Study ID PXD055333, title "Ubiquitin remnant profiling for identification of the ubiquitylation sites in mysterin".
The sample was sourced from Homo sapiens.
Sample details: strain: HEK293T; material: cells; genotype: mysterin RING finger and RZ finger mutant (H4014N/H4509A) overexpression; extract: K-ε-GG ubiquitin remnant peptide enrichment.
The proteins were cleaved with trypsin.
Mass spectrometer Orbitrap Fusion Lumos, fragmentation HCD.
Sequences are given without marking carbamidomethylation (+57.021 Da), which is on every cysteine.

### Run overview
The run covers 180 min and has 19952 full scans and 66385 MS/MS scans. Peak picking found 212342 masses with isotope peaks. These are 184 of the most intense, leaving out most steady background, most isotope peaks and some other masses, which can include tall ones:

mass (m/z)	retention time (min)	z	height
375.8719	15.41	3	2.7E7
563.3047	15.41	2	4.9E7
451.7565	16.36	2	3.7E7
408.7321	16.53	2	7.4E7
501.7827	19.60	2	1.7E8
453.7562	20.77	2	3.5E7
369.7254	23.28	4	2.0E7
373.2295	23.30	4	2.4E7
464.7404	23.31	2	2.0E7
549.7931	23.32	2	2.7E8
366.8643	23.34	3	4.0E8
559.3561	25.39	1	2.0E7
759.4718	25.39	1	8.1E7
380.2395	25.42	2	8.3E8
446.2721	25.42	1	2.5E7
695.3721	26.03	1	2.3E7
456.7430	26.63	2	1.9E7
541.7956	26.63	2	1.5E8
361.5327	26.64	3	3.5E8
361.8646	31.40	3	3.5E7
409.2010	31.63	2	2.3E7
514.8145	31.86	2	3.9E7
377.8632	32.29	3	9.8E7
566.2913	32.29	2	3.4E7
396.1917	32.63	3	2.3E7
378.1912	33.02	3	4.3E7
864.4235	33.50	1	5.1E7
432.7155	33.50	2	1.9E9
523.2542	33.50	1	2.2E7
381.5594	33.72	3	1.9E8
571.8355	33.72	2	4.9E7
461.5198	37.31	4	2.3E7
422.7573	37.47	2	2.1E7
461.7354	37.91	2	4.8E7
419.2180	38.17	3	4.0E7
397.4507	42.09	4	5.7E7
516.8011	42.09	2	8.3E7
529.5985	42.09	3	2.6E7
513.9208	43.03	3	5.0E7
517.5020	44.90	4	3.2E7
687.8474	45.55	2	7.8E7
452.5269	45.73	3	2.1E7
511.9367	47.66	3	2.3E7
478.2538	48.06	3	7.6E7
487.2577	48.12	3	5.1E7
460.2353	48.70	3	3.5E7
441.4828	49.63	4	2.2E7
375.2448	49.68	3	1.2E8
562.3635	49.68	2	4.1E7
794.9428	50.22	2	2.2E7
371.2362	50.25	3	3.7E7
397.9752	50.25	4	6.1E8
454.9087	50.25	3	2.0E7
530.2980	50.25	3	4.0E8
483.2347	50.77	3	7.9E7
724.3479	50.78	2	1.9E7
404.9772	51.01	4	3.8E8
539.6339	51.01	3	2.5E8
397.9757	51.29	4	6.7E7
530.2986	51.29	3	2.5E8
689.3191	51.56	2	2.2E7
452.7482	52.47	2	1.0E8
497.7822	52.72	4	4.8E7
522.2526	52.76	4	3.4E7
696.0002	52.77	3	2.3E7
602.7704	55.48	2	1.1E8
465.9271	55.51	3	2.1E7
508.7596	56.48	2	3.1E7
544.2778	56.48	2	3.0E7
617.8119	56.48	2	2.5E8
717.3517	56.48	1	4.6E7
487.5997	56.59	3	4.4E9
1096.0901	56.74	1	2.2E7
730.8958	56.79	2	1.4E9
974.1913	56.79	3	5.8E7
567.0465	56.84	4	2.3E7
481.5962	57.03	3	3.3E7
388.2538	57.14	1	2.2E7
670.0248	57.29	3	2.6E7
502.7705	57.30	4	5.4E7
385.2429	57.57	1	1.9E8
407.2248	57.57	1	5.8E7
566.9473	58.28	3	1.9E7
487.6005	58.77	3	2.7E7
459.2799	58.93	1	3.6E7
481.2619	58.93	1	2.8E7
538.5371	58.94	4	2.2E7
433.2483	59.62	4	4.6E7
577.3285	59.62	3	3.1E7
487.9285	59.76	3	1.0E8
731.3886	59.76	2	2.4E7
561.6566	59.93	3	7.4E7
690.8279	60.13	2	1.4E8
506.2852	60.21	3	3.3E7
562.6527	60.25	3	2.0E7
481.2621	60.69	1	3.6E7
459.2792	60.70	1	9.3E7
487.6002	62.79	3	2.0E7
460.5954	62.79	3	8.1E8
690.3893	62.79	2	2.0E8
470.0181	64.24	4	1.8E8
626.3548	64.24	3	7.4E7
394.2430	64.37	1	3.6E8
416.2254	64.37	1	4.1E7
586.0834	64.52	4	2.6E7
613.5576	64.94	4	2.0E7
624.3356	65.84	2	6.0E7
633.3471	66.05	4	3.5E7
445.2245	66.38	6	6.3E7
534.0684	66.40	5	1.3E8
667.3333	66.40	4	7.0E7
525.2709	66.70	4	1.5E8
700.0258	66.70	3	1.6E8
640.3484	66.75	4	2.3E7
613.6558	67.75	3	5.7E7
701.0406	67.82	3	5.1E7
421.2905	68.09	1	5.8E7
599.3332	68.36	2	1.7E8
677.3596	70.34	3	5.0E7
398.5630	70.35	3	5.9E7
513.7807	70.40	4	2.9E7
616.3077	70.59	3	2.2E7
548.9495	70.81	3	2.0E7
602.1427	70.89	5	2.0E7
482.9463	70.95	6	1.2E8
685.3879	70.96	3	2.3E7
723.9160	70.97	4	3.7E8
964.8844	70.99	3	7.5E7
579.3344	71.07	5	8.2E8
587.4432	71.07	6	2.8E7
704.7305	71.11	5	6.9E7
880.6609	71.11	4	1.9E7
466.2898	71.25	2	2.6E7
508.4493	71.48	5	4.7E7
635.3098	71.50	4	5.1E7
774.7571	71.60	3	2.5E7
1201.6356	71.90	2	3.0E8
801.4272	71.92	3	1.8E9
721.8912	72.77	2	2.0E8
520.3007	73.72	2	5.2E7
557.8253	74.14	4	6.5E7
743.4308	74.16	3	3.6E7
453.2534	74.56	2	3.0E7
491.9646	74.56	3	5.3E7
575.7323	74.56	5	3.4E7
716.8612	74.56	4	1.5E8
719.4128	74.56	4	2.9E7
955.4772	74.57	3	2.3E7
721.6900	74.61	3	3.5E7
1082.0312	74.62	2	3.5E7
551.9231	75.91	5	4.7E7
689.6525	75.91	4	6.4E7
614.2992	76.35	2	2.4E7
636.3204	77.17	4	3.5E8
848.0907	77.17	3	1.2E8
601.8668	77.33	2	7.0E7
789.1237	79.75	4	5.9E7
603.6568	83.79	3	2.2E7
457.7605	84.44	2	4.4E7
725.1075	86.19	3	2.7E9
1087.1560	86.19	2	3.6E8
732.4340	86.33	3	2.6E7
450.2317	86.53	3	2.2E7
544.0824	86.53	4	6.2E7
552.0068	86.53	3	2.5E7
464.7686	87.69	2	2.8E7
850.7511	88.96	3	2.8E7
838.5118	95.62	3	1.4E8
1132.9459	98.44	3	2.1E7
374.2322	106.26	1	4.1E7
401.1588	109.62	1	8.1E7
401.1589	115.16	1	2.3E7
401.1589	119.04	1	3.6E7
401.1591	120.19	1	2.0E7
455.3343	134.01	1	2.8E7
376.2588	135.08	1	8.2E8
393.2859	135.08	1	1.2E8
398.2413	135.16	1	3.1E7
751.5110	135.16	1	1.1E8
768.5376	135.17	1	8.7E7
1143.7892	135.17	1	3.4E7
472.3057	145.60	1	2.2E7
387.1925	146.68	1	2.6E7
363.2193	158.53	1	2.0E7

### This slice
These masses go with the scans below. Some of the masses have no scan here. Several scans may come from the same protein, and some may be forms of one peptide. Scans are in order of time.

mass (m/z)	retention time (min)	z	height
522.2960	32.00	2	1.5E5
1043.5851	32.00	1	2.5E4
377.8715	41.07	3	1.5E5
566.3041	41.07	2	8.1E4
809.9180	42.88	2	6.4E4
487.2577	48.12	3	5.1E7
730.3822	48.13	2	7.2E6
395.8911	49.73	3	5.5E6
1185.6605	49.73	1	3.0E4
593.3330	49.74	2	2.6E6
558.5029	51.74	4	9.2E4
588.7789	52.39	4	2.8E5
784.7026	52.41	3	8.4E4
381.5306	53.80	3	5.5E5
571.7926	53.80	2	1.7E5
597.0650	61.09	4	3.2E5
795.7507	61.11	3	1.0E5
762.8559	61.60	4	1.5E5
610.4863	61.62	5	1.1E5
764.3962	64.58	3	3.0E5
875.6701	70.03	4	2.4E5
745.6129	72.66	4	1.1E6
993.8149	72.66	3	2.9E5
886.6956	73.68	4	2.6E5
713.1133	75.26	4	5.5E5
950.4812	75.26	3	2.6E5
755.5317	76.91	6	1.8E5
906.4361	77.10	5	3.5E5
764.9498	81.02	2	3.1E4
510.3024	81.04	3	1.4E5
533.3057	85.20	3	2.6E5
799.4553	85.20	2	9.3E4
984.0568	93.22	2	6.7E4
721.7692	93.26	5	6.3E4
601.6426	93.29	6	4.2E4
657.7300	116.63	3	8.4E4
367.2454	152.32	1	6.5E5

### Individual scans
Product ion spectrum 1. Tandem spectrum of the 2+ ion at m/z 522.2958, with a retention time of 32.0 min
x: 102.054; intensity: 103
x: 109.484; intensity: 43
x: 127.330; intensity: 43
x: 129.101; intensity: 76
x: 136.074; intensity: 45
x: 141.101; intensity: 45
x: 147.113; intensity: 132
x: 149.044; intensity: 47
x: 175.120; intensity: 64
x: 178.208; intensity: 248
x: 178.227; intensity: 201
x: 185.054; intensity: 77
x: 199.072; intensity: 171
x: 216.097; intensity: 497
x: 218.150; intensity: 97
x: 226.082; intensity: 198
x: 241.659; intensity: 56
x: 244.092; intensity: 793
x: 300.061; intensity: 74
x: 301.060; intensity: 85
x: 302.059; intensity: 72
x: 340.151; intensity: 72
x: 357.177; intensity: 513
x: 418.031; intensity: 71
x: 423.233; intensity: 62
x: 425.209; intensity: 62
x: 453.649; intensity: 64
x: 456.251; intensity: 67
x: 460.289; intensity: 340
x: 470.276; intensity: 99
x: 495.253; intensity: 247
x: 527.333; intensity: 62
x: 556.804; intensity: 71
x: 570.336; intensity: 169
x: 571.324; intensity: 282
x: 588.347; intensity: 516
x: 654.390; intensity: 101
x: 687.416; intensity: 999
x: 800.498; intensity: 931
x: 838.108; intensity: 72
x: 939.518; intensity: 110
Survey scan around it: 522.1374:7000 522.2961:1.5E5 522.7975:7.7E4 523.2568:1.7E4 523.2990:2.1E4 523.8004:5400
Assignment: NELVQK(+114.04)AK (confidence 0.99)
Identified fragments:
687.416	y5
800.498	y6
244.092	b2
588.347	y4
357.177	b3
216.097	a2
460.289	y3
571.324	y4-NH3
226.082	b2-H2O
570.336	y4-H2O
147.113	y1
102.054	immonium E
470.276	VQK(+114.04) internal
218.150	y2
129.101	y1-H2O
340.151	b3-NH3
456.251	b4

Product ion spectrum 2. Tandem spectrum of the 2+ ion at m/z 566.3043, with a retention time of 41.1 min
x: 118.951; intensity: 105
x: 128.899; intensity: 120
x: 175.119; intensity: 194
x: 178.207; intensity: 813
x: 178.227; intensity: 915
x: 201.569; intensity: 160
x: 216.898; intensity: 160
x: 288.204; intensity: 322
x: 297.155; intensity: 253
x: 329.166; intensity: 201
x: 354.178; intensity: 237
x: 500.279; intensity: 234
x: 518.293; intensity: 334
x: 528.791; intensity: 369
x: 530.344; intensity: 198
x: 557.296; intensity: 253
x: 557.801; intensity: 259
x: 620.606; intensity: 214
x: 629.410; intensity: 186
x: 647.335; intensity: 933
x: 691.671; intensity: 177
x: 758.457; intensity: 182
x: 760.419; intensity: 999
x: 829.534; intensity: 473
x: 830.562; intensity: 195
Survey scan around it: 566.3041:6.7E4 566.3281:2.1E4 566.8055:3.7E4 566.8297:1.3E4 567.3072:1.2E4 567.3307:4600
Assignment: EK(+114.04)IETELR (confidence 0.95)
Identified fragments:
760.419	y6
647.335	y5
518.293	y4
288.204	y2
557.801	parent-H2O 2+ 13C
557.296	parent-H2O 2+
354.178	b2-H2O
500.279	y4-H2O
175.119	y1

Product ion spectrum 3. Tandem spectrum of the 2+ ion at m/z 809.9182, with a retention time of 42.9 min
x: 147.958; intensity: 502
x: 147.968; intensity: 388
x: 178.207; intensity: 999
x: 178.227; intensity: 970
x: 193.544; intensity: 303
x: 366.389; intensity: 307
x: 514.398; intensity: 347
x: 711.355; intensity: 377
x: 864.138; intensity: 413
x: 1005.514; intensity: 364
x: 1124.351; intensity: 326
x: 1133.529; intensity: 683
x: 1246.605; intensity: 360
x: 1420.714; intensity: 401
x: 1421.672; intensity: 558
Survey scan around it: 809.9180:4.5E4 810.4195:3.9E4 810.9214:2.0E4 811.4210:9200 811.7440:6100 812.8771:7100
Assignment: VVSSIEQKTEGAEK(+114.04) (confidence 0.30) or VVSSIEQK(+114.04)TEGAEK (confidence 0.30)
Identified fragments for the first candidate:
1133.529	y9
1420.714	y12
1246.605	y10

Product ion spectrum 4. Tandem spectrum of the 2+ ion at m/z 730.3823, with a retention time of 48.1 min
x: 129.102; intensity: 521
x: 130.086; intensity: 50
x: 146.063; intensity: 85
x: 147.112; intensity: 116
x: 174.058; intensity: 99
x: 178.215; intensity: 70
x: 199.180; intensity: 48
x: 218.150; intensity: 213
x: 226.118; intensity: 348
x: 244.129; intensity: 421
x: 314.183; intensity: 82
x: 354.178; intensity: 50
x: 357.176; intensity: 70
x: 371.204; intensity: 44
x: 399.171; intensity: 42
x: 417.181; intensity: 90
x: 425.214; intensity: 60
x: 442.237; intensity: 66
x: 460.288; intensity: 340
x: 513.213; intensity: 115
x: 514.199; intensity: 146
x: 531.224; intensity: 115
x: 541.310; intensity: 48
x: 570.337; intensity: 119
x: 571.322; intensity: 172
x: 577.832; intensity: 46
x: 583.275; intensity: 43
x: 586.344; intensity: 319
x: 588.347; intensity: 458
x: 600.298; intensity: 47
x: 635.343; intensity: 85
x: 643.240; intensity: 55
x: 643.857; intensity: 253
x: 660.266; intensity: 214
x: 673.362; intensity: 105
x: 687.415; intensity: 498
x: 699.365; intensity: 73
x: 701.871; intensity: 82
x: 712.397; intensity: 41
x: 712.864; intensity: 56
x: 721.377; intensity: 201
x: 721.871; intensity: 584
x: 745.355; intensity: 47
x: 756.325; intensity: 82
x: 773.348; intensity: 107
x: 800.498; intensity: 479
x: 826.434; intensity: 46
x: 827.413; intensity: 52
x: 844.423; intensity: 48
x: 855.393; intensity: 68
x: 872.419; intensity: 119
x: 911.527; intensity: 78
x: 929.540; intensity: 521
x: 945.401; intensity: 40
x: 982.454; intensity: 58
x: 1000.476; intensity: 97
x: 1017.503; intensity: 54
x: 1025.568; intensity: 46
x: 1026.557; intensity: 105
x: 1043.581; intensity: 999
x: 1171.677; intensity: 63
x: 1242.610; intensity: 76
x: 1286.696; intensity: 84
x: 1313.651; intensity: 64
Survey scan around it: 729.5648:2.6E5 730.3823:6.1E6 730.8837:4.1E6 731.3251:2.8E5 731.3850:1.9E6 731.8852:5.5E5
Relative to scan 1, this peptide measures about 416.17 Da heavier. Recurring here: scan 1's y1, y2, y3, y4, y5 and y6. Moved by the same mass: that scan's b2 to 660.266 (b5 here), b3 to 773.348 (b6 here), b4 to 872.419 (b7 here).
Assignment: (+42.01)-MDKNELVQK(+114.04)AK (confidence 0.99)
Identified fragments:
1043.581	y8
721.871	parent-NH3 2+
929.540	y7
129.102	y1-H2O
687.415	y5
800.498	y6
588.347	y4
244.129	DK internal
460.288	y3
586.344	y9 2+
643.857	y10 2+
660.266	b5
218.150	y2
721.377	parent-H2O 2+
571.322	y4-NH3
514.199	b4-NH3
570.337	y4-H2O
872.419	b7
147.112	y1
513.213	b4-H2O
531.224	b4
773.348	b6
1026.557	y8-NH3
174.058	b1
1000.476	b8
417.181	b3
635.343	y10-NH3 2+
146.063	a1
1286.696	y10
314.183	K(+114.04)A internal
756.325	b6-NH3
911.527	y7-H2O
1242.610	b9
357.176	NEL internal
855.393	b7-NH3
442.237	QK(+114.04)A internal
1313.651	b10
1171.677	y9
643.240	b5-NH3
130.086	y1-NH3
844.423	a7
541.310	VQK(+114.04)A internal
745.355	a6
577.832	y9-NH3 2+
1025.568	y8-H2O
371.204	QK(+114.04) internal
399.171	b3-H2O

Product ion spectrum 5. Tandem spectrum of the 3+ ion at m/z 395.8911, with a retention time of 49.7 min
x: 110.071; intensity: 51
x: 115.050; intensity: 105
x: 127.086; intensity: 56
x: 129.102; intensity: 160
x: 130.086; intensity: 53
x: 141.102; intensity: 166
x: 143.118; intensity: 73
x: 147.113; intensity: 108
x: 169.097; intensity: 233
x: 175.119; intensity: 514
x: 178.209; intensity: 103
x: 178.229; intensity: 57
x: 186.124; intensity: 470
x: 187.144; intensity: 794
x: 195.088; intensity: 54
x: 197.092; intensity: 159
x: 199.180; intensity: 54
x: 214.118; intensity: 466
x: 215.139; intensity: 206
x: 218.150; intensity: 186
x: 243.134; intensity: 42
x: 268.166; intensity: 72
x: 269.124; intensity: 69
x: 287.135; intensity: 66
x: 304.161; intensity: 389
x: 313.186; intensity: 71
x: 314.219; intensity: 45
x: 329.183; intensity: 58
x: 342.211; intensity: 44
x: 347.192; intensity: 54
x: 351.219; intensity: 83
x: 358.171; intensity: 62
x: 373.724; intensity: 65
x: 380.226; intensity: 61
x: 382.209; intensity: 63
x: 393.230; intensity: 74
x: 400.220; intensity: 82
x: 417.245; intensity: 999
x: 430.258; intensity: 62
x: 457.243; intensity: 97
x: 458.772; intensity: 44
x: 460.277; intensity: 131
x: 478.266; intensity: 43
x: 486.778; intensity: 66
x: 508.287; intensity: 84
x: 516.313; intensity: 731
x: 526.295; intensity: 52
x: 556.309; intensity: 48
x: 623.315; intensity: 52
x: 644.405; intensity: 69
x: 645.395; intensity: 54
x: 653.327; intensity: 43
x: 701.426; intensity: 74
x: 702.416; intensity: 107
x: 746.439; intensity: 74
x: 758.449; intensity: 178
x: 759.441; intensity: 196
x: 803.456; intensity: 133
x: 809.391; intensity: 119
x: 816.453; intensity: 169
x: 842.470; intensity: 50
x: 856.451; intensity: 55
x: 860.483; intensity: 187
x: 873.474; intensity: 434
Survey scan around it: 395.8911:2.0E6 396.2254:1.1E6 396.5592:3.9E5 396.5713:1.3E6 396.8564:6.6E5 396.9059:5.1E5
Assignment: VNVDK(+114.04)VLER (confidence 0.99)
Identified fragments:
417.245	y3
516.313	y4
175.119	y1
186.124	a2
214.118	b2
873.474	y6
304.161	y2
215.139	LE-CO internal
758.449	y5
197.092	b2-NH3
457.243	VDK(+114.04) internal
400.220	y3-NH3
313.186	b3
486.778	y7 2+
287.135	y2-NH3
358.171	DK(+114.04) internal
856.451	y6-NH3
556.309	VDK(+114.04)V internal
314.219	K(+114.04)V-CO internal
342.211	K(+114.04)V internal
478.266	y7-NH3 2+
653.327	b5-NH3
243.134	LE internal

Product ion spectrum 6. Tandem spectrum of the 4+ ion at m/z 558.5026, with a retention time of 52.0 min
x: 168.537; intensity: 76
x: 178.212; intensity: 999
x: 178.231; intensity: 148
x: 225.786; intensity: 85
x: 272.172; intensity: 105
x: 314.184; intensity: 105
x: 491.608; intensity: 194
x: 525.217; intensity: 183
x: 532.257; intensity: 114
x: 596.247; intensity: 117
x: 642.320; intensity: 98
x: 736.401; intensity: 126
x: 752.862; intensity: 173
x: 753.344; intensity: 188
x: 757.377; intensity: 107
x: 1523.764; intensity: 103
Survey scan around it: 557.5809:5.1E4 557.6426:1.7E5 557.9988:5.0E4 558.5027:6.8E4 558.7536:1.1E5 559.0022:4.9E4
Assignment: AK(+114.04)LAEQAERYDDMAACM(+15.99)K (confidence 0.60)
Identified fragments:
525.217	y4
752.862	b12 2+
596.247	y5
532.257	y5-CH4SO
314.184	b2

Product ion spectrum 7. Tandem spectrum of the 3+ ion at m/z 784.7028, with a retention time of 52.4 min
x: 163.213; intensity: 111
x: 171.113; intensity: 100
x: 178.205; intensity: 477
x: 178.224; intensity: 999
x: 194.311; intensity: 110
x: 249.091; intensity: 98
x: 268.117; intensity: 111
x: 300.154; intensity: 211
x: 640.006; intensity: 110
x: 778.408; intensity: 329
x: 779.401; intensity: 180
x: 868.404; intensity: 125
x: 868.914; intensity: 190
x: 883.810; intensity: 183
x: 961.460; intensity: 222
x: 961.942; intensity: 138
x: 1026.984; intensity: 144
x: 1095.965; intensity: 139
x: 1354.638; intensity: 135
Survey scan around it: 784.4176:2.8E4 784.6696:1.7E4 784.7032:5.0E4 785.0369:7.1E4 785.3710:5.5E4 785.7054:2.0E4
Assignment: LGEMWNNTAADDKQPYEK(+114.04)K (confidence 0.85) or LGEMWNNTAADDKQPYEKK(+114.04) (confidence 0.05)
Identified fragments for the first candidate:
778.408	y5
961.460	y15 2+
300.154	b3
1026.984	y16 2+
868.404	y14 2+
171.113	b2

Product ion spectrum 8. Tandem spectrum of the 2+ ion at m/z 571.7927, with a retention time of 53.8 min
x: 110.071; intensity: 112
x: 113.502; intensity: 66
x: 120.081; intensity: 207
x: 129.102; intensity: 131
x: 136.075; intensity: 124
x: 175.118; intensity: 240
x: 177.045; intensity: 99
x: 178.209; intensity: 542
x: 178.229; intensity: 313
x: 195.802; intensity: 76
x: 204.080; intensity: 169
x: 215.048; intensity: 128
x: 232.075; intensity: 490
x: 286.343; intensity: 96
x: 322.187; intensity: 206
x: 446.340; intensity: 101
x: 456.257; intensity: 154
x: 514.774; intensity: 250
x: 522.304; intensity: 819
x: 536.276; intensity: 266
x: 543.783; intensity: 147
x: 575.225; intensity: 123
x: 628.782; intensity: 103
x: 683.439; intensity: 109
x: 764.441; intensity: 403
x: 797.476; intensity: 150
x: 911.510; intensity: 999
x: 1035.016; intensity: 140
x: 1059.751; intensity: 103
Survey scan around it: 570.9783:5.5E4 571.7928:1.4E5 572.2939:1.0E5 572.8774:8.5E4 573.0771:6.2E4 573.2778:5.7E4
Assignment: ACFK(+114.04)SIFR (confidence 0.99)
Identified fragments:
911.510	y6
522.304	y4
232.075	b2
764.441	y5
536.276	y7 2+
175.118	y1
120.081	immonium F
322.187	y2
204.080	a2
456.257	y6 2+

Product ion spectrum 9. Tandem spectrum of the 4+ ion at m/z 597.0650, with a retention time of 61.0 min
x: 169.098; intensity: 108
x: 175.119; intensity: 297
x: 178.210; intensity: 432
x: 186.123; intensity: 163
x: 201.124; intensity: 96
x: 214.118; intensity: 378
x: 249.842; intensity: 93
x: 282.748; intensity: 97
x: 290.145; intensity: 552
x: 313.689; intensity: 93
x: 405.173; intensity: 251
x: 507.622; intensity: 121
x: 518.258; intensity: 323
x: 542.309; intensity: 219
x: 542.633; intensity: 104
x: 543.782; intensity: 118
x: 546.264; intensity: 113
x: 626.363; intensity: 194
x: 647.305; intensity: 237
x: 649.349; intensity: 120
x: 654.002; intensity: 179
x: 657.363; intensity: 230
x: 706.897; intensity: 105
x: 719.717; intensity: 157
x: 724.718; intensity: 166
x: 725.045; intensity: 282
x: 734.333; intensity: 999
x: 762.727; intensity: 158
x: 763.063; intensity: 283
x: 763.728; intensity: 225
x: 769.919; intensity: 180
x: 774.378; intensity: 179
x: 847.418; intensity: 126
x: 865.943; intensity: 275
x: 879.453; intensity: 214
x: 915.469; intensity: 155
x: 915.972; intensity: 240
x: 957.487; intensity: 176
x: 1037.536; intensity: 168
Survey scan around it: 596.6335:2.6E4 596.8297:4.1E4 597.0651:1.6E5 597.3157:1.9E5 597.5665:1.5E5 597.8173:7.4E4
Assignment: VNVDKVLERDQK(+114.04)LSELDDR (confidence 0.98)
Identified fragments:
734.333	y6
290.145	y2
214.118	b2
518.258	y4
175.119	y1
763.063	y18 3+ 13C
865.943	y13 2+
405.173	y3
915.972	y14 2+ 13C
647.305	y5
769.919	b12 2+
724.718	y17 3+
186.123	a2
762.727	y18 3+
915.469	y14 2+
847.418	y7
201.124	LS internal

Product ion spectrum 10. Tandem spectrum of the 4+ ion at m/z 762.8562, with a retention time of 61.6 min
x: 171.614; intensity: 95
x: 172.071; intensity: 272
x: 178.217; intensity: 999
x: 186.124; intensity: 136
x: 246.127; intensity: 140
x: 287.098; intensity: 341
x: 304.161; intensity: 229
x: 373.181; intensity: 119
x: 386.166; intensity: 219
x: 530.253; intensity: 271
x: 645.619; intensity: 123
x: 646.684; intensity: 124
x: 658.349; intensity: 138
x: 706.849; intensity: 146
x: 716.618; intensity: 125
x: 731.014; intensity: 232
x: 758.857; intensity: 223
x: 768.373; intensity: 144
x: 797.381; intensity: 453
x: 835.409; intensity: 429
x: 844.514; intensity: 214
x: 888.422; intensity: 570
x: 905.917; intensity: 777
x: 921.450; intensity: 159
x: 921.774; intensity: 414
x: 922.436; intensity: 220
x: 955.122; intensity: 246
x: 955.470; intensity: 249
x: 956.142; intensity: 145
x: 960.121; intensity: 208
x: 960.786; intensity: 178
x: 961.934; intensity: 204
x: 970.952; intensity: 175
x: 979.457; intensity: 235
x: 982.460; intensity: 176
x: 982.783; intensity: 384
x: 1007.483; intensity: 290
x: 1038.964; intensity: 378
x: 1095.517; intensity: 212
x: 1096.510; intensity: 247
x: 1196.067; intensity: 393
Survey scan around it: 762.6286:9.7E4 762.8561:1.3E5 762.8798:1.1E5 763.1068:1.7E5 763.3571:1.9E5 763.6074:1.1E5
Assignment: NGDVCISILHEPGEDK(+114.04)YGYEKPEER (confidence 0.99)
Identified fragments:
905.917	y14 2+
888.422	y21 3+
797.381	y19 3+
1038.964	y16 2+
287.098	b3
1007.483	y8
172.071	b2
530.253	y4
955.470	b9-NH3
304.161	y2
386.166	b4
1095.517	y17 2+
961.934	y15-NH3 2+
921.450	y22 3+
706.849	y10 2+
768.373	y18 3+
658.349	y5

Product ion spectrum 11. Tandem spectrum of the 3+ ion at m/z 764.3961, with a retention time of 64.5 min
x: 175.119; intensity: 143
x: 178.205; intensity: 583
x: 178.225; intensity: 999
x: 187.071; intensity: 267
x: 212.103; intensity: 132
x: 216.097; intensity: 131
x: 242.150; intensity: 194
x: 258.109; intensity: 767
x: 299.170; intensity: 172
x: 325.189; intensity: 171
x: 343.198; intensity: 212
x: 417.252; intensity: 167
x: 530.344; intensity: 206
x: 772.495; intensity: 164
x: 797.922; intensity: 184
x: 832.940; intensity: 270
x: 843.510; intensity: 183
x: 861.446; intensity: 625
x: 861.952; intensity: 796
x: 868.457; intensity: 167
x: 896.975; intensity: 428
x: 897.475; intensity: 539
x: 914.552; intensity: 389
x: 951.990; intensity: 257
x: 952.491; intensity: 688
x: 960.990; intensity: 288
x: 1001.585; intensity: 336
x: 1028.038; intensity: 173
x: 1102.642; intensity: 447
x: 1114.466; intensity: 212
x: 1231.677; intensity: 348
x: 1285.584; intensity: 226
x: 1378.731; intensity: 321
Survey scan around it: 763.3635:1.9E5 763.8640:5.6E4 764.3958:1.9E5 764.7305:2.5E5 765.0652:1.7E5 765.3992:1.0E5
Assignment: no reliable match

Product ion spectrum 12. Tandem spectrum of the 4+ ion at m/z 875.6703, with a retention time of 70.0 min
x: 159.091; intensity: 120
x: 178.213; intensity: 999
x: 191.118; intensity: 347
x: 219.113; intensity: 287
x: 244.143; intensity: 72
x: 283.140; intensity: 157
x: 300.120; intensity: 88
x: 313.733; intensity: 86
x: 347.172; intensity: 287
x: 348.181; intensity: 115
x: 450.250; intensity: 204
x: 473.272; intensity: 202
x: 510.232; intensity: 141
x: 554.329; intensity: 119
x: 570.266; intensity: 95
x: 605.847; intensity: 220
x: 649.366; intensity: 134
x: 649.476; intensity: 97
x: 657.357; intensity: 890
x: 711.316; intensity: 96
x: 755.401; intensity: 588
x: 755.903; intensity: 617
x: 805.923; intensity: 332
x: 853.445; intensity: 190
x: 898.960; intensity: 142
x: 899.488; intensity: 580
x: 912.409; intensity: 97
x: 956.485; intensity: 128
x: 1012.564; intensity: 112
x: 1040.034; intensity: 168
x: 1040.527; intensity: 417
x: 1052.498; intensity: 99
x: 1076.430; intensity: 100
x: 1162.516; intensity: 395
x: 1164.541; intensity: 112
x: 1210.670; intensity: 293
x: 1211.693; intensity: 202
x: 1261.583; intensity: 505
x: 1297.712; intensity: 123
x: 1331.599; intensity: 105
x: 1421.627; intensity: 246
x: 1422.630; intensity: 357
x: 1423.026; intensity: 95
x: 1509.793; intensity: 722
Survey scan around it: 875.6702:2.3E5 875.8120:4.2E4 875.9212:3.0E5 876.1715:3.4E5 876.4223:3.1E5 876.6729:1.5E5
Assignment: AFQYVETHGEVCPANWTPDSPTIK(+114.04)PSPAASK (confidence 0.99)
Identified fragments:
657.357	y7
1509.793	y14
755.903	y14 2+ 13C
755.401	y14 2+
899.488	y8
1261.583	b11
1162.516	b10
1422.630	b12 13C
191.118	a2
805.923	y15 2+
1210.670	y11
219.113	b2
347.172	b3
1421.627	b12
605.847	y11 2+
450.250	y8 2+
473.272	y5
1040.034	y19 2+
283.140	PAN internal
898.960	y16 2+
510.232	b4
649.366	y12 2+
1297.712	y12
159.091	immonium W
554.329	PTIK(+114.04) internal
711.316	b12 2+
570.266	PANWT internal
300.120	PDS internal

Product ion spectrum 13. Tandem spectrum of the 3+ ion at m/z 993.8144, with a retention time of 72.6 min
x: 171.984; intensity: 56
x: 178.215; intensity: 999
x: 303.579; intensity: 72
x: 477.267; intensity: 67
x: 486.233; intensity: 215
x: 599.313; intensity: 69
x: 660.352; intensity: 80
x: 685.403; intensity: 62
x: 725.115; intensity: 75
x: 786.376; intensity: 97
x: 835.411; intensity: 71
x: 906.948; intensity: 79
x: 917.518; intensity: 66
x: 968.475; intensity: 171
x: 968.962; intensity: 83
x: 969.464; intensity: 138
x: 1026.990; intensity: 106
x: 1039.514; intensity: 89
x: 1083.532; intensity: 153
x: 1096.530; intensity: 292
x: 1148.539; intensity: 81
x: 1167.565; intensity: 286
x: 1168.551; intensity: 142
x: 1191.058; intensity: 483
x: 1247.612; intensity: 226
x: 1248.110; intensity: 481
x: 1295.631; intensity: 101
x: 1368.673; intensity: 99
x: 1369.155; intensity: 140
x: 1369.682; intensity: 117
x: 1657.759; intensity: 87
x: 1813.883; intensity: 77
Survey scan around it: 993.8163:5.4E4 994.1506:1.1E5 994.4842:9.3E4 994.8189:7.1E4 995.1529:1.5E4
Assignment: DQK(+114.04)LSELDDRADALQAGASQFETSAAK (confidence 0.90)
Identified fragments:
1191.058	y23 2+
1248.110	y24 2+ 13C
1096.530	y11
1167.565	y12
1247.612	y24 2+
486.233	b3
968.475	y9
969.464	y19 2+ 13C
1295.631	y13
1368.673	y25 2+
786.376	b13 2+
1039.514	y10
968.962	y19 2+
906.948	b15 2+
599.313	b4
477.267	y5

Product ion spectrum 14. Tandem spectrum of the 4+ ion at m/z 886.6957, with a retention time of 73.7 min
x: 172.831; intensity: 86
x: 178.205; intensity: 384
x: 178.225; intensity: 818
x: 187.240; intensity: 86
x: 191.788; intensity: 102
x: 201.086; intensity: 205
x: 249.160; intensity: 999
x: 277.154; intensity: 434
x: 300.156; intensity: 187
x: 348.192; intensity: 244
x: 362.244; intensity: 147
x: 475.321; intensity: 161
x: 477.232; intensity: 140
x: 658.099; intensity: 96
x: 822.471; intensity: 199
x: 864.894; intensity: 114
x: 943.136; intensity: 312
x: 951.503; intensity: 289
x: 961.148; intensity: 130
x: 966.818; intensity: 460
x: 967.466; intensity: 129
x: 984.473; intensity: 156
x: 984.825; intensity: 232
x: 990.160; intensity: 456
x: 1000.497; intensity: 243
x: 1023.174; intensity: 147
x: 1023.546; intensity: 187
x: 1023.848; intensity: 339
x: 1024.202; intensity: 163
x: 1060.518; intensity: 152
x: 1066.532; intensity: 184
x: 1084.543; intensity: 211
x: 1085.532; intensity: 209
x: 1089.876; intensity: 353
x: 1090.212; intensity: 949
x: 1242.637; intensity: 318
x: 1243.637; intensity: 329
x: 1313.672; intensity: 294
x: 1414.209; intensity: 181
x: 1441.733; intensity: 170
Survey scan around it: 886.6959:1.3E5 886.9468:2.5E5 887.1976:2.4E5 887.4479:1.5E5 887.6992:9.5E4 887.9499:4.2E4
Assignment: YLAEVAAGDDK(+114.04)KGIVDQSQQAYQEAFEISKK (confidence 0.45) or YLAEVAAGDDKK(+114.04)GIVDQSQQAYQEAFEISKK (confidence 0.40)
Identified fragments for the first candidate:
249.160	a2
1090.212	y29 3+ 13C
990.160	y26 3+
277.154	b2
1089.876	y29 3+
1243.637	y10 13C
1242.637	y10
1313.672	y11
348.192	b3
822.471	y7
300.156	AEV internal
1441.733	y12
475.321	y4
1023.174	y27 3+
362.244	y3
477.232	b4

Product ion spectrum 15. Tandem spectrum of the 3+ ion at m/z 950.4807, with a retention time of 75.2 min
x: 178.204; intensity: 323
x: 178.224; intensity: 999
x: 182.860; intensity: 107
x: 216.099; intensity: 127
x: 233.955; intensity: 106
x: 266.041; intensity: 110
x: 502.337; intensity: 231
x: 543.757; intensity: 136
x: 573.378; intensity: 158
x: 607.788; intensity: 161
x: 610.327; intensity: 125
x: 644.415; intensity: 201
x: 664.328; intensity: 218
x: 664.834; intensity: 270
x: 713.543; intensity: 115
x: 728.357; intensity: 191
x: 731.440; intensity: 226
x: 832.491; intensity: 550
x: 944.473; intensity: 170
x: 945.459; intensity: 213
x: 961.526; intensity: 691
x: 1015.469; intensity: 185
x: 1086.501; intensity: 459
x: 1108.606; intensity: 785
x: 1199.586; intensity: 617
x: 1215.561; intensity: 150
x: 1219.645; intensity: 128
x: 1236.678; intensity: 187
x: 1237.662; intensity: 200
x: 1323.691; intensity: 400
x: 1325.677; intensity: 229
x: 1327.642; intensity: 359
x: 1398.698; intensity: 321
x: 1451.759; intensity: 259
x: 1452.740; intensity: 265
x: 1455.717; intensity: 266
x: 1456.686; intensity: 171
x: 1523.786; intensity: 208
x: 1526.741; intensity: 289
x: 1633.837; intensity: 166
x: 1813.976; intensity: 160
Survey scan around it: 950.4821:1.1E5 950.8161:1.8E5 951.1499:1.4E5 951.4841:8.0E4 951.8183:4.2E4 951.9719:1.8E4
Assignment: LSELDDRADALQAGASQFETSAAK(+114.04)LK (confidence 0.99)
Identified fragments:
1108.606	y9
961.526	y8
1199.586	b11
832.491	y7
1086.501	b10
1323.691	y11
1327.642	b12
1398.698	b13
1526.741	b15
664.834	b12 2+ 13C
1455.717	b14
1451.759	y13
502.337	y3
731.440	y6
664.328	b12 2+
644.415	y5
728.357	b14 2+
1236.678	y10
1015.469	b9
944.473	parent-H2O 3+
1633.837	y15-NH3
573.378	y4
543.757	b10 2+
1219.645	y10-NH3
216.099	SQ internal
610.327	y10-NH3 2+

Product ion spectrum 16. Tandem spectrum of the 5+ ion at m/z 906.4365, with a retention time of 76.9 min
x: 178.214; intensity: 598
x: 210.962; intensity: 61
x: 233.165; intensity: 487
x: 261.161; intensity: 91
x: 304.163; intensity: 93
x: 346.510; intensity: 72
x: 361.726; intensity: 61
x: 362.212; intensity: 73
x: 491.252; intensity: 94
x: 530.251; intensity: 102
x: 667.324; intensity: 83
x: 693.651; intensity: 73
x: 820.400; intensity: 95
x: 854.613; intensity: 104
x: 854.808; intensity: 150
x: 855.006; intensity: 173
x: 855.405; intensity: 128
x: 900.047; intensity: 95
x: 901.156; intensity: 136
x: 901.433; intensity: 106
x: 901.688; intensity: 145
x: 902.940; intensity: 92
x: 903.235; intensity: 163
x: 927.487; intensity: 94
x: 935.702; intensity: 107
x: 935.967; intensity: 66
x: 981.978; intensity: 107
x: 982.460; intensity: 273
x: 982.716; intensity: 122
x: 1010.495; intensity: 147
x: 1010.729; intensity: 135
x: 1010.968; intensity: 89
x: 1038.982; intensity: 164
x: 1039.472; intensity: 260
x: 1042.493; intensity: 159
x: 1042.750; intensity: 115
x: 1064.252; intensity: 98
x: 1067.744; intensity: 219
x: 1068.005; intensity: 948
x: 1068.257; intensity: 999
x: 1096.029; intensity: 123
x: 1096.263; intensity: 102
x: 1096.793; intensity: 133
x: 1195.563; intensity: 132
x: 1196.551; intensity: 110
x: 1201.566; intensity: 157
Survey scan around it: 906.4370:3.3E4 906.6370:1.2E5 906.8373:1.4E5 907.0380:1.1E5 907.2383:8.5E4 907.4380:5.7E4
Against scan 10, the neutral mass is about 1479.75 Da heavier. The peaks in common include that scan's y2, y4 and y16 2+.
Assignment: FITEIWHPNVDKNGDVCISILHEPGEDKYGYEK(+114.04)PEER (confidence 0.70) or FITEIWHPNVDKNGDVCISILHEPGEDK(+114.04)YGYEKPEER (confidence 0.20)
Identified fragments for the first candidate:
233.165	a2
1038.982	y16 2+
1195.563	y19 2+
901.433	y6
530.251	y4
491.252	b4
927.487	b7
304.163	y2
261.161	b2
362.212	b3

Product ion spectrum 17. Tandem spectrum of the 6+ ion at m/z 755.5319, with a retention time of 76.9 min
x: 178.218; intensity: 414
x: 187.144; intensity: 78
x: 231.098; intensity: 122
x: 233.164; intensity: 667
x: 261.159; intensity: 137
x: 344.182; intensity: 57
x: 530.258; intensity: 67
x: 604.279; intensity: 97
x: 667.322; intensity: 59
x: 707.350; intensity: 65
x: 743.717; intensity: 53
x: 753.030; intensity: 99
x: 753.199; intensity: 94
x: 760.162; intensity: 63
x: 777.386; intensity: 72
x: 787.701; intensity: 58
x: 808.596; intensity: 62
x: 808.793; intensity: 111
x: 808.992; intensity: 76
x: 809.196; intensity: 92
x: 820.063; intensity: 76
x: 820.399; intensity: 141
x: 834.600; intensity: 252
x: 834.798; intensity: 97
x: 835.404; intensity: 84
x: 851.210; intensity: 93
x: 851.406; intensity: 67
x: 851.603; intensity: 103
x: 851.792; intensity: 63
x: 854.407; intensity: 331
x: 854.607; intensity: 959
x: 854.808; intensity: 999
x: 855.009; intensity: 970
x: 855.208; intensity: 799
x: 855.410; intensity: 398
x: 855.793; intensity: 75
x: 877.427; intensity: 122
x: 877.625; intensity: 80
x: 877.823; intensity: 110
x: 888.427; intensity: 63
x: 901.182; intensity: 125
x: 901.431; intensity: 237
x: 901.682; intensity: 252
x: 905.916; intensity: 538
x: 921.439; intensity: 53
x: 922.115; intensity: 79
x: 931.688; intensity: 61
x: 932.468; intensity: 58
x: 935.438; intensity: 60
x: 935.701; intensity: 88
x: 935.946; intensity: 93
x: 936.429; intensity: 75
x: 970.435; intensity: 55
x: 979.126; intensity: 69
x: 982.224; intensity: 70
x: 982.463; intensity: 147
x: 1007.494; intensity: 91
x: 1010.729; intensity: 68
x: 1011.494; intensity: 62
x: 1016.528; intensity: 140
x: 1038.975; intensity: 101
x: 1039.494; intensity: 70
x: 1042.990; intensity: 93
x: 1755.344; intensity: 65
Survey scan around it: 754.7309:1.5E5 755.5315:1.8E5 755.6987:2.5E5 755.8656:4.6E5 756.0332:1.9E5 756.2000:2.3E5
Compared with scan 10, the neutral mass is about 1479.75 Da heavier. Recurring here: scan 10's y4, y14 2+, y16 2+, y21 3+ and y22 3+.
Assignment: FITEIWHPNVDKNGDVCISILHEPGEDKYGYEK(+114.04)PEER (confidence 0.70) or FITEIWHPNVDKNGDVCISILHEPGEDK(+114.04)YGYEKPEER (confidence 0.20)
Identified fragments for the first candidate:
233.164	a2
905.916	y14 2+
901.431	y6
261.159	b2
1038.975	y16 2+
604.279	y14 3+
1039.494	b27 3+
530.258	y4
888.427	y21 3+
970.435	y15 2+
921.439	y22 3+

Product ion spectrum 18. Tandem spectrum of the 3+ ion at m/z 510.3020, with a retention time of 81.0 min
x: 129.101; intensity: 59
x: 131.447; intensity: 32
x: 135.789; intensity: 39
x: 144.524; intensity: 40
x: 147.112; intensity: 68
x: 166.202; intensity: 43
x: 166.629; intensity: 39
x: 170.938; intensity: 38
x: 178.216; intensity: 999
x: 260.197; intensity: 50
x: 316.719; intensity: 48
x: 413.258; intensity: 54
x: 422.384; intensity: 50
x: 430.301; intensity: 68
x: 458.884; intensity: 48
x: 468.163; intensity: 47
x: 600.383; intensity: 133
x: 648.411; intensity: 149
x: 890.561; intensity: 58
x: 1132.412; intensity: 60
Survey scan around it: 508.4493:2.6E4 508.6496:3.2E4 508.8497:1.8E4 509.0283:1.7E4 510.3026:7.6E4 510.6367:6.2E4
Assignment: MPTPVIK(+114.04)AFGILK (confidence 0.99)
Identified fragments:
648.411	y6
600.383	y10 2+
430.301	y4
147.112	y1
129.101	y1-H2O
890.561	y7
260.197	y2

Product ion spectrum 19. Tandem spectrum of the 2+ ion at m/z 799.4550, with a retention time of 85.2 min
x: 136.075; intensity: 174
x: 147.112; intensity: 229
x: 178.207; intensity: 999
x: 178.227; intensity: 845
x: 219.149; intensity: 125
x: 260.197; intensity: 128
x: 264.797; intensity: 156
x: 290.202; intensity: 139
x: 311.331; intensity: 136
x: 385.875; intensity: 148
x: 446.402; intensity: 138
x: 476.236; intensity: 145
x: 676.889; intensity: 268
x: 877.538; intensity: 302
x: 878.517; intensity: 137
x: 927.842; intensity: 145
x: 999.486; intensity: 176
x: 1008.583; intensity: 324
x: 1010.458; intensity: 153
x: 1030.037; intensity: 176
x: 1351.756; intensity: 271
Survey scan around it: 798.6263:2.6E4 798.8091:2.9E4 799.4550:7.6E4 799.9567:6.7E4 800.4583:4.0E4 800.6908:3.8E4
Assignment: FVTK(+114.04)MYDLLLLK (confidence 0.90)
Identified fragments:
1008.583	y8
877.538	y7
1351.756	y10
147.112	y1
136.075	immonium Y
260.197	y2
219.149	a2

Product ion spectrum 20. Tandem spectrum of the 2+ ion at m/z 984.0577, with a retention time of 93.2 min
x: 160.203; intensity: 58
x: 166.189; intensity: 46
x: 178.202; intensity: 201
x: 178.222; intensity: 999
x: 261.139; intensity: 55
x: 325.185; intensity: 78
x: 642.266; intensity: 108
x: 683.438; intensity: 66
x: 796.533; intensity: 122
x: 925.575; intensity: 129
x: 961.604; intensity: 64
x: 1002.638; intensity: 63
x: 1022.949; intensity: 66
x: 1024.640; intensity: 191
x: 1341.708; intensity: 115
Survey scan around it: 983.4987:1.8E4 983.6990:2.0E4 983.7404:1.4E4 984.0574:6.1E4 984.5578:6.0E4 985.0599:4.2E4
Assignment: ILTK(+114.04)LLEVSDDPQVLAV (confidence 0.85)
Identified fragments:
1024.640	b8
925.575	b7
796.533	b6
1341.708	b11
325.185	PQV internal
683.438	b5

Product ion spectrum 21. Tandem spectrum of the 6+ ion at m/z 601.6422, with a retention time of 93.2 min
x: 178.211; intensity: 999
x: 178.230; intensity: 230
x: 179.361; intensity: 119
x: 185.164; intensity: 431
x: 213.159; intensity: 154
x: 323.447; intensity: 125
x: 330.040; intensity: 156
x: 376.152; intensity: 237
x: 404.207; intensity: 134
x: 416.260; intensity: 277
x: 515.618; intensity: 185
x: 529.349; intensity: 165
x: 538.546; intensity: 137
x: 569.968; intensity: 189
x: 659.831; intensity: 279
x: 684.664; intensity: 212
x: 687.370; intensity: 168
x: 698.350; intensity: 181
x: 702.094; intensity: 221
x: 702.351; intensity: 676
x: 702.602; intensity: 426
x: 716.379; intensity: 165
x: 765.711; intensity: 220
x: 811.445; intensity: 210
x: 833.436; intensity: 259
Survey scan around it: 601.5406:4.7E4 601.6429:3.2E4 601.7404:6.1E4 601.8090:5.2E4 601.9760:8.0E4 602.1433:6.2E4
Assignment: VIPYDVLPDWLK(+114.04)DNDYLLHGHRPPMPSFR (confidence 0.90)
Identified fragments:
185.164	a2
659.831	y11 2+
376.152	PYD internal
684.664	y17 3+
569.968	y14 3+
515.618	y13 3+
687.370	b6
716.379	y12 2+
213.159	b2

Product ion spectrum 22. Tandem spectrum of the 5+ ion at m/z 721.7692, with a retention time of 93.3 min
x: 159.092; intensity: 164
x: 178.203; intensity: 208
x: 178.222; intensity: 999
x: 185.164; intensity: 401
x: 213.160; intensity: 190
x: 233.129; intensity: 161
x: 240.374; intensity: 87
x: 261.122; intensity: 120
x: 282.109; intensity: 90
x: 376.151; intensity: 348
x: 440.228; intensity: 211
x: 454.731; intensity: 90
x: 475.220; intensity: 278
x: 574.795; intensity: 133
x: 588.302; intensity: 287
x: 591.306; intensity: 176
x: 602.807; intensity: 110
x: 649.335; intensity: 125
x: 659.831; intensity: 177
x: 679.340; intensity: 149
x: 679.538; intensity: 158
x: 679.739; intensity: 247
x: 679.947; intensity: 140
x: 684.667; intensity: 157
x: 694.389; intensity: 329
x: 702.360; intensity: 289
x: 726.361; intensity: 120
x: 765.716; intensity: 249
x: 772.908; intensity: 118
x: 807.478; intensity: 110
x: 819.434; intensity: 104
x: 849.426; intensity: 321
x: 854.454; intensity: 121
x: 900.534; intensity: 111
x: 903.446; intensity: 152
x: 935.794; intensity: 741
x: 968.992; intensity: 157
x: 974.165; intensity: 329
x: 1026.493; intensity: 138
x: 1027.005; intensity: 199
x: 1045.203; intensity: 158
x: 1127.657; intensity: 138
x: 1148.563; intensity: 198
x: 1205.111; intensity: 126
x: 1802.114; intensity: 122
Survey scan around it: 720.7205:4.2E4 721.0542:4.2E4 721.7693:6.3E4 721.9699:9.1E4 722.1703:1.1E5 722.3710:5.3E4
Same neutral mass as scan 21, in a different charge state and at about the same time. Shared peaks include scan 21's b2, y11 2+ and y17 3+.
Assignment: VIPYDVLPDWLK(+114.04)DNDYLLHGHRPPMPSFR (confidence 0.90)
Identified fragments:
935.794	y22 3+
185.164	a2
376.151	PYD internal
588.302	b5
475.220	PYDV internal
679.739	y27 5+ 13C2
440.228	y11 3+
213.160	b2
659.831	y11 2+
591.306	y10 2+
159.092	immonium W
679.538	y27 5+ 13C
684.667	y17 3+
968.992	y16 2+
903.446	y21 3+
679.340	y27 5+
1026.493	y17 2+
854.454	y14 2+
772.908	y13 2+

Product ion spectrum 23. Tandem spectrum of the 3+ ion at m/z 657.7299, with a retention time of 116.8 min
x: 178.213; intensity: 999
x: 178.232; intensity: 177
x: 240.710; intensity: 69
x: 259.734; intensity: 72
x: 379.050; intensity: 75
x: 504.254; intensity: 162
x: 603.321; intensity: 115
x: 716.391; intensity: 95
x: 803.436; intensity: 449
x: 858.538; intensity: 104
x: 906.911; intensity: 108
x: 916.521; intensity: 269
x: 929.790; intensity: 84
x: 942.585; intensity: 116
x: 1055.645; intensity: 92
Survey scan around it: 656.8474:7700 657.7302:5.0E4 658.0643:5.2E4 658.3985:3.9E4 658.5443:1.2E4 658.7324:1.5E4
Assignment: VVNKLIQFLISLVQSNR (confidence 0.90)
Identified fragments:
803.436	y7
916.521	y8
504.254	y4
942.585	b8
603.321	y5
716.391	y6
1055.645	b9

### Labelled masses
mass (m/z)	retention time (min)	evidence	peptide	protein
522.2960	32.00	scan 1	NELVQK(+114.04)AK	YWHAZ
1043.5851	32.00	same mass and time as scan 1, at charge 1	NELVQK(+114.04)AK	YWHAZ
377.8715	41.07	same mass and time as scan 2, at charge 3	EK(+114.04)IETELR	YWHAZ
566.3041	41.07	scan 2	EK(+114.04)IETELR	YWHAZ
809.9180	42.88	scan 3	VVSSIEQKTEGAEK(+114.04) (only a guess)	YWHAZ, if the peptide is right
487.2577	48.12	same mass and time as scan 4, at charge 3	(+42.01)-MDKNELVQK(+114.04)AK	YWHAZ
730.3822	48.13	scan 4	(+42.01)-MDKNELVQK(+114.04)AK	YWHAZ
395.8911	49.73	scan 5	VNVDK(+114.04)VLER	VAMP2 (or a close relative)
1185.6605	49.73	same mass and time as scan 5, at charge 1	VNVDK(+114.04)VLER	VAMP2 (or a close relative)
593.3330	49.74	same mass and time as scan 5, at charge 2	VNVDK(+114.04)VLER	VAMP2 (or a close relative)
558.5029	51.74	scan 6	AK(+114.04)LAEQAERYDDMAACM(+15.99)K (uncertain)	YWHAZ, if the peptide is right
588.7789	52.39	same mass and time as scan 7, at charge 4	LGEMWNNTAADDKQPYEK(+114.04)K (site uncertain)	HMGB1
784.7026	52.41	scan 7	LGEMWNNTAADDKQPYEK(+114.04)K (site uncertain)	HMGB1
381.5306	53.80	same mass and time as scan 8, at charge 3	ACFK(+114.04)SIFR	ADIPOR1 (or a close relative)
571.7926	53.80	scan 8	ACFK(+114.04)SIFR	ADIPOR1 (or a close relative)
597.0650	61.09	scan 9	VNVDKVLERDQK(+114.04)LSELDDR	VAMP2 (or a close relative)
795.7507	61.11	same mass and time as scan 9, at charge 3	VNVDKVLERDQK(+114.04)LSELDDR	VAMP2 (or a close relative)
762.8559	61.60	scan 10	NGDVCISILHEPGEDK(+114.04)YGYEKPEER	UBE2G1
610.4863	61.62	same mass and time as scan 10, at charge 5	NGDVCISILHEPGEDK(+114.04)YGYEKPEER	UBE2G1
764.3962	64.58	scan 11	not assigned	-
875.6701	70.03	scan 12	AFQYVETHGEVCPANWTPDSPTIK(+114.04)PSPAASK	PRDX3
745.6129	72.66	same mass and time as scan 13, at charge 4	DQK(+114.04)LSELDDRADALQAGASQFETSAAK	VAMP2 (or a close relative)
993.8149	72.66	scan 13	DQK(+114.04)LSELDDRADALQAGASQFETSAAK	VAMP2 (or a close relative)
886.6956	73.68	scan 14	YLAEVAAGDDK(+114.04)KGIVDQSQQAYQEAFEISKK (site uncertain)	YWHAZ
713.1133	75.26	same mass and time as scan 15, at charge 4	LSELDDRADALQAGASQFETSAAK(+114.04)LK	VAMP2 (or a close relative)
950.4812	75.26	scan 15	LSELDDRADALQAGASQFETSAAK(+114.04)LK	VAMP2 (or a close relative)
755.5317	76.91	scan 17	FITEIWHPNVDKNGDVCISILHEPGEDKYGYEK(+114.04)PEER (site uncertain)	UBE2G1
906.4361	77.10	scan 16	FITEIWHPNVDKNGDVCISILHEPGEDKYGYEK(+114.04)PEER (site uncertain)	UBE2G1
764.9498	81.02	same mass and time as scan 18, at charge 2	MPTPVIK(+114.04)AFGILK	FH
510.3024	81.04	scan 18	MPTPVIK(+114.04)AFGILK	FH
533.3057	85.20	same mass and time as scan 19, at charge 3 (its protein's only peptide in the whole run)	FVTK(+114.04)MYDLLLLK	TRPV4 (rests on one peptide)
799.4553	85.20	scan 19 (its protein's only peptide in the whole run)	FVTK(+114.04)MYDLLLLK	TRPV4 (rests on one peptide)
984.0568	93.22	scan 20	ILTK(+114.04)LLEVSDDPQVLAV	ATP6V1H
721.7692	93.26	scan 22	VIPYDVLPDWLK(+114.04)DNDYLLHGHRPPMPSFR	ADIPOR1
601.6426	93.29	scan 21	VIPYDVLPDWLK(+114.04)DNDYLLHGHRPPMPSFR	ADIPOR1
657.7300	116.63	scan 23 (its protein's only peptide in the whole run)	VVNKLIQFLISLVQSNR	HSF1 (rests on one peptide)
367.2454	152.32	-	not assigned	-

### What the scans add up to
- Scans 1, 2, 4 and 14: 4 peptides of 14-3-3 protein zeta/delta (YWHAZ, P63104). These scans cover residues 1-11, 84-91 and 128-158 of its 245 residues. Scans 3 and 6 may belong here too.
- Scans 5, 9, 13 and 15: 4 peptides of Vesicle-associated membrane protein 2 (VAMP2, P63027). These scans cover residues 48-85 of its 116 residues. Each could also come from a close relative.
- Scans 8, 21 and 22: 2 peptides of Adiponectin receptor protein 1 (ADIPOR1, Q96A54). These scans cover residues 94-130 of its 375 residues. 1 of the peptides could also come from a close relative.
- Scans 10, 16 and 17: 2 peptides of Ubiquitin-conjugating enzyme E2 G1 (UBE2G1, P62253). These scans cover residues 74-110 of its 170 residues.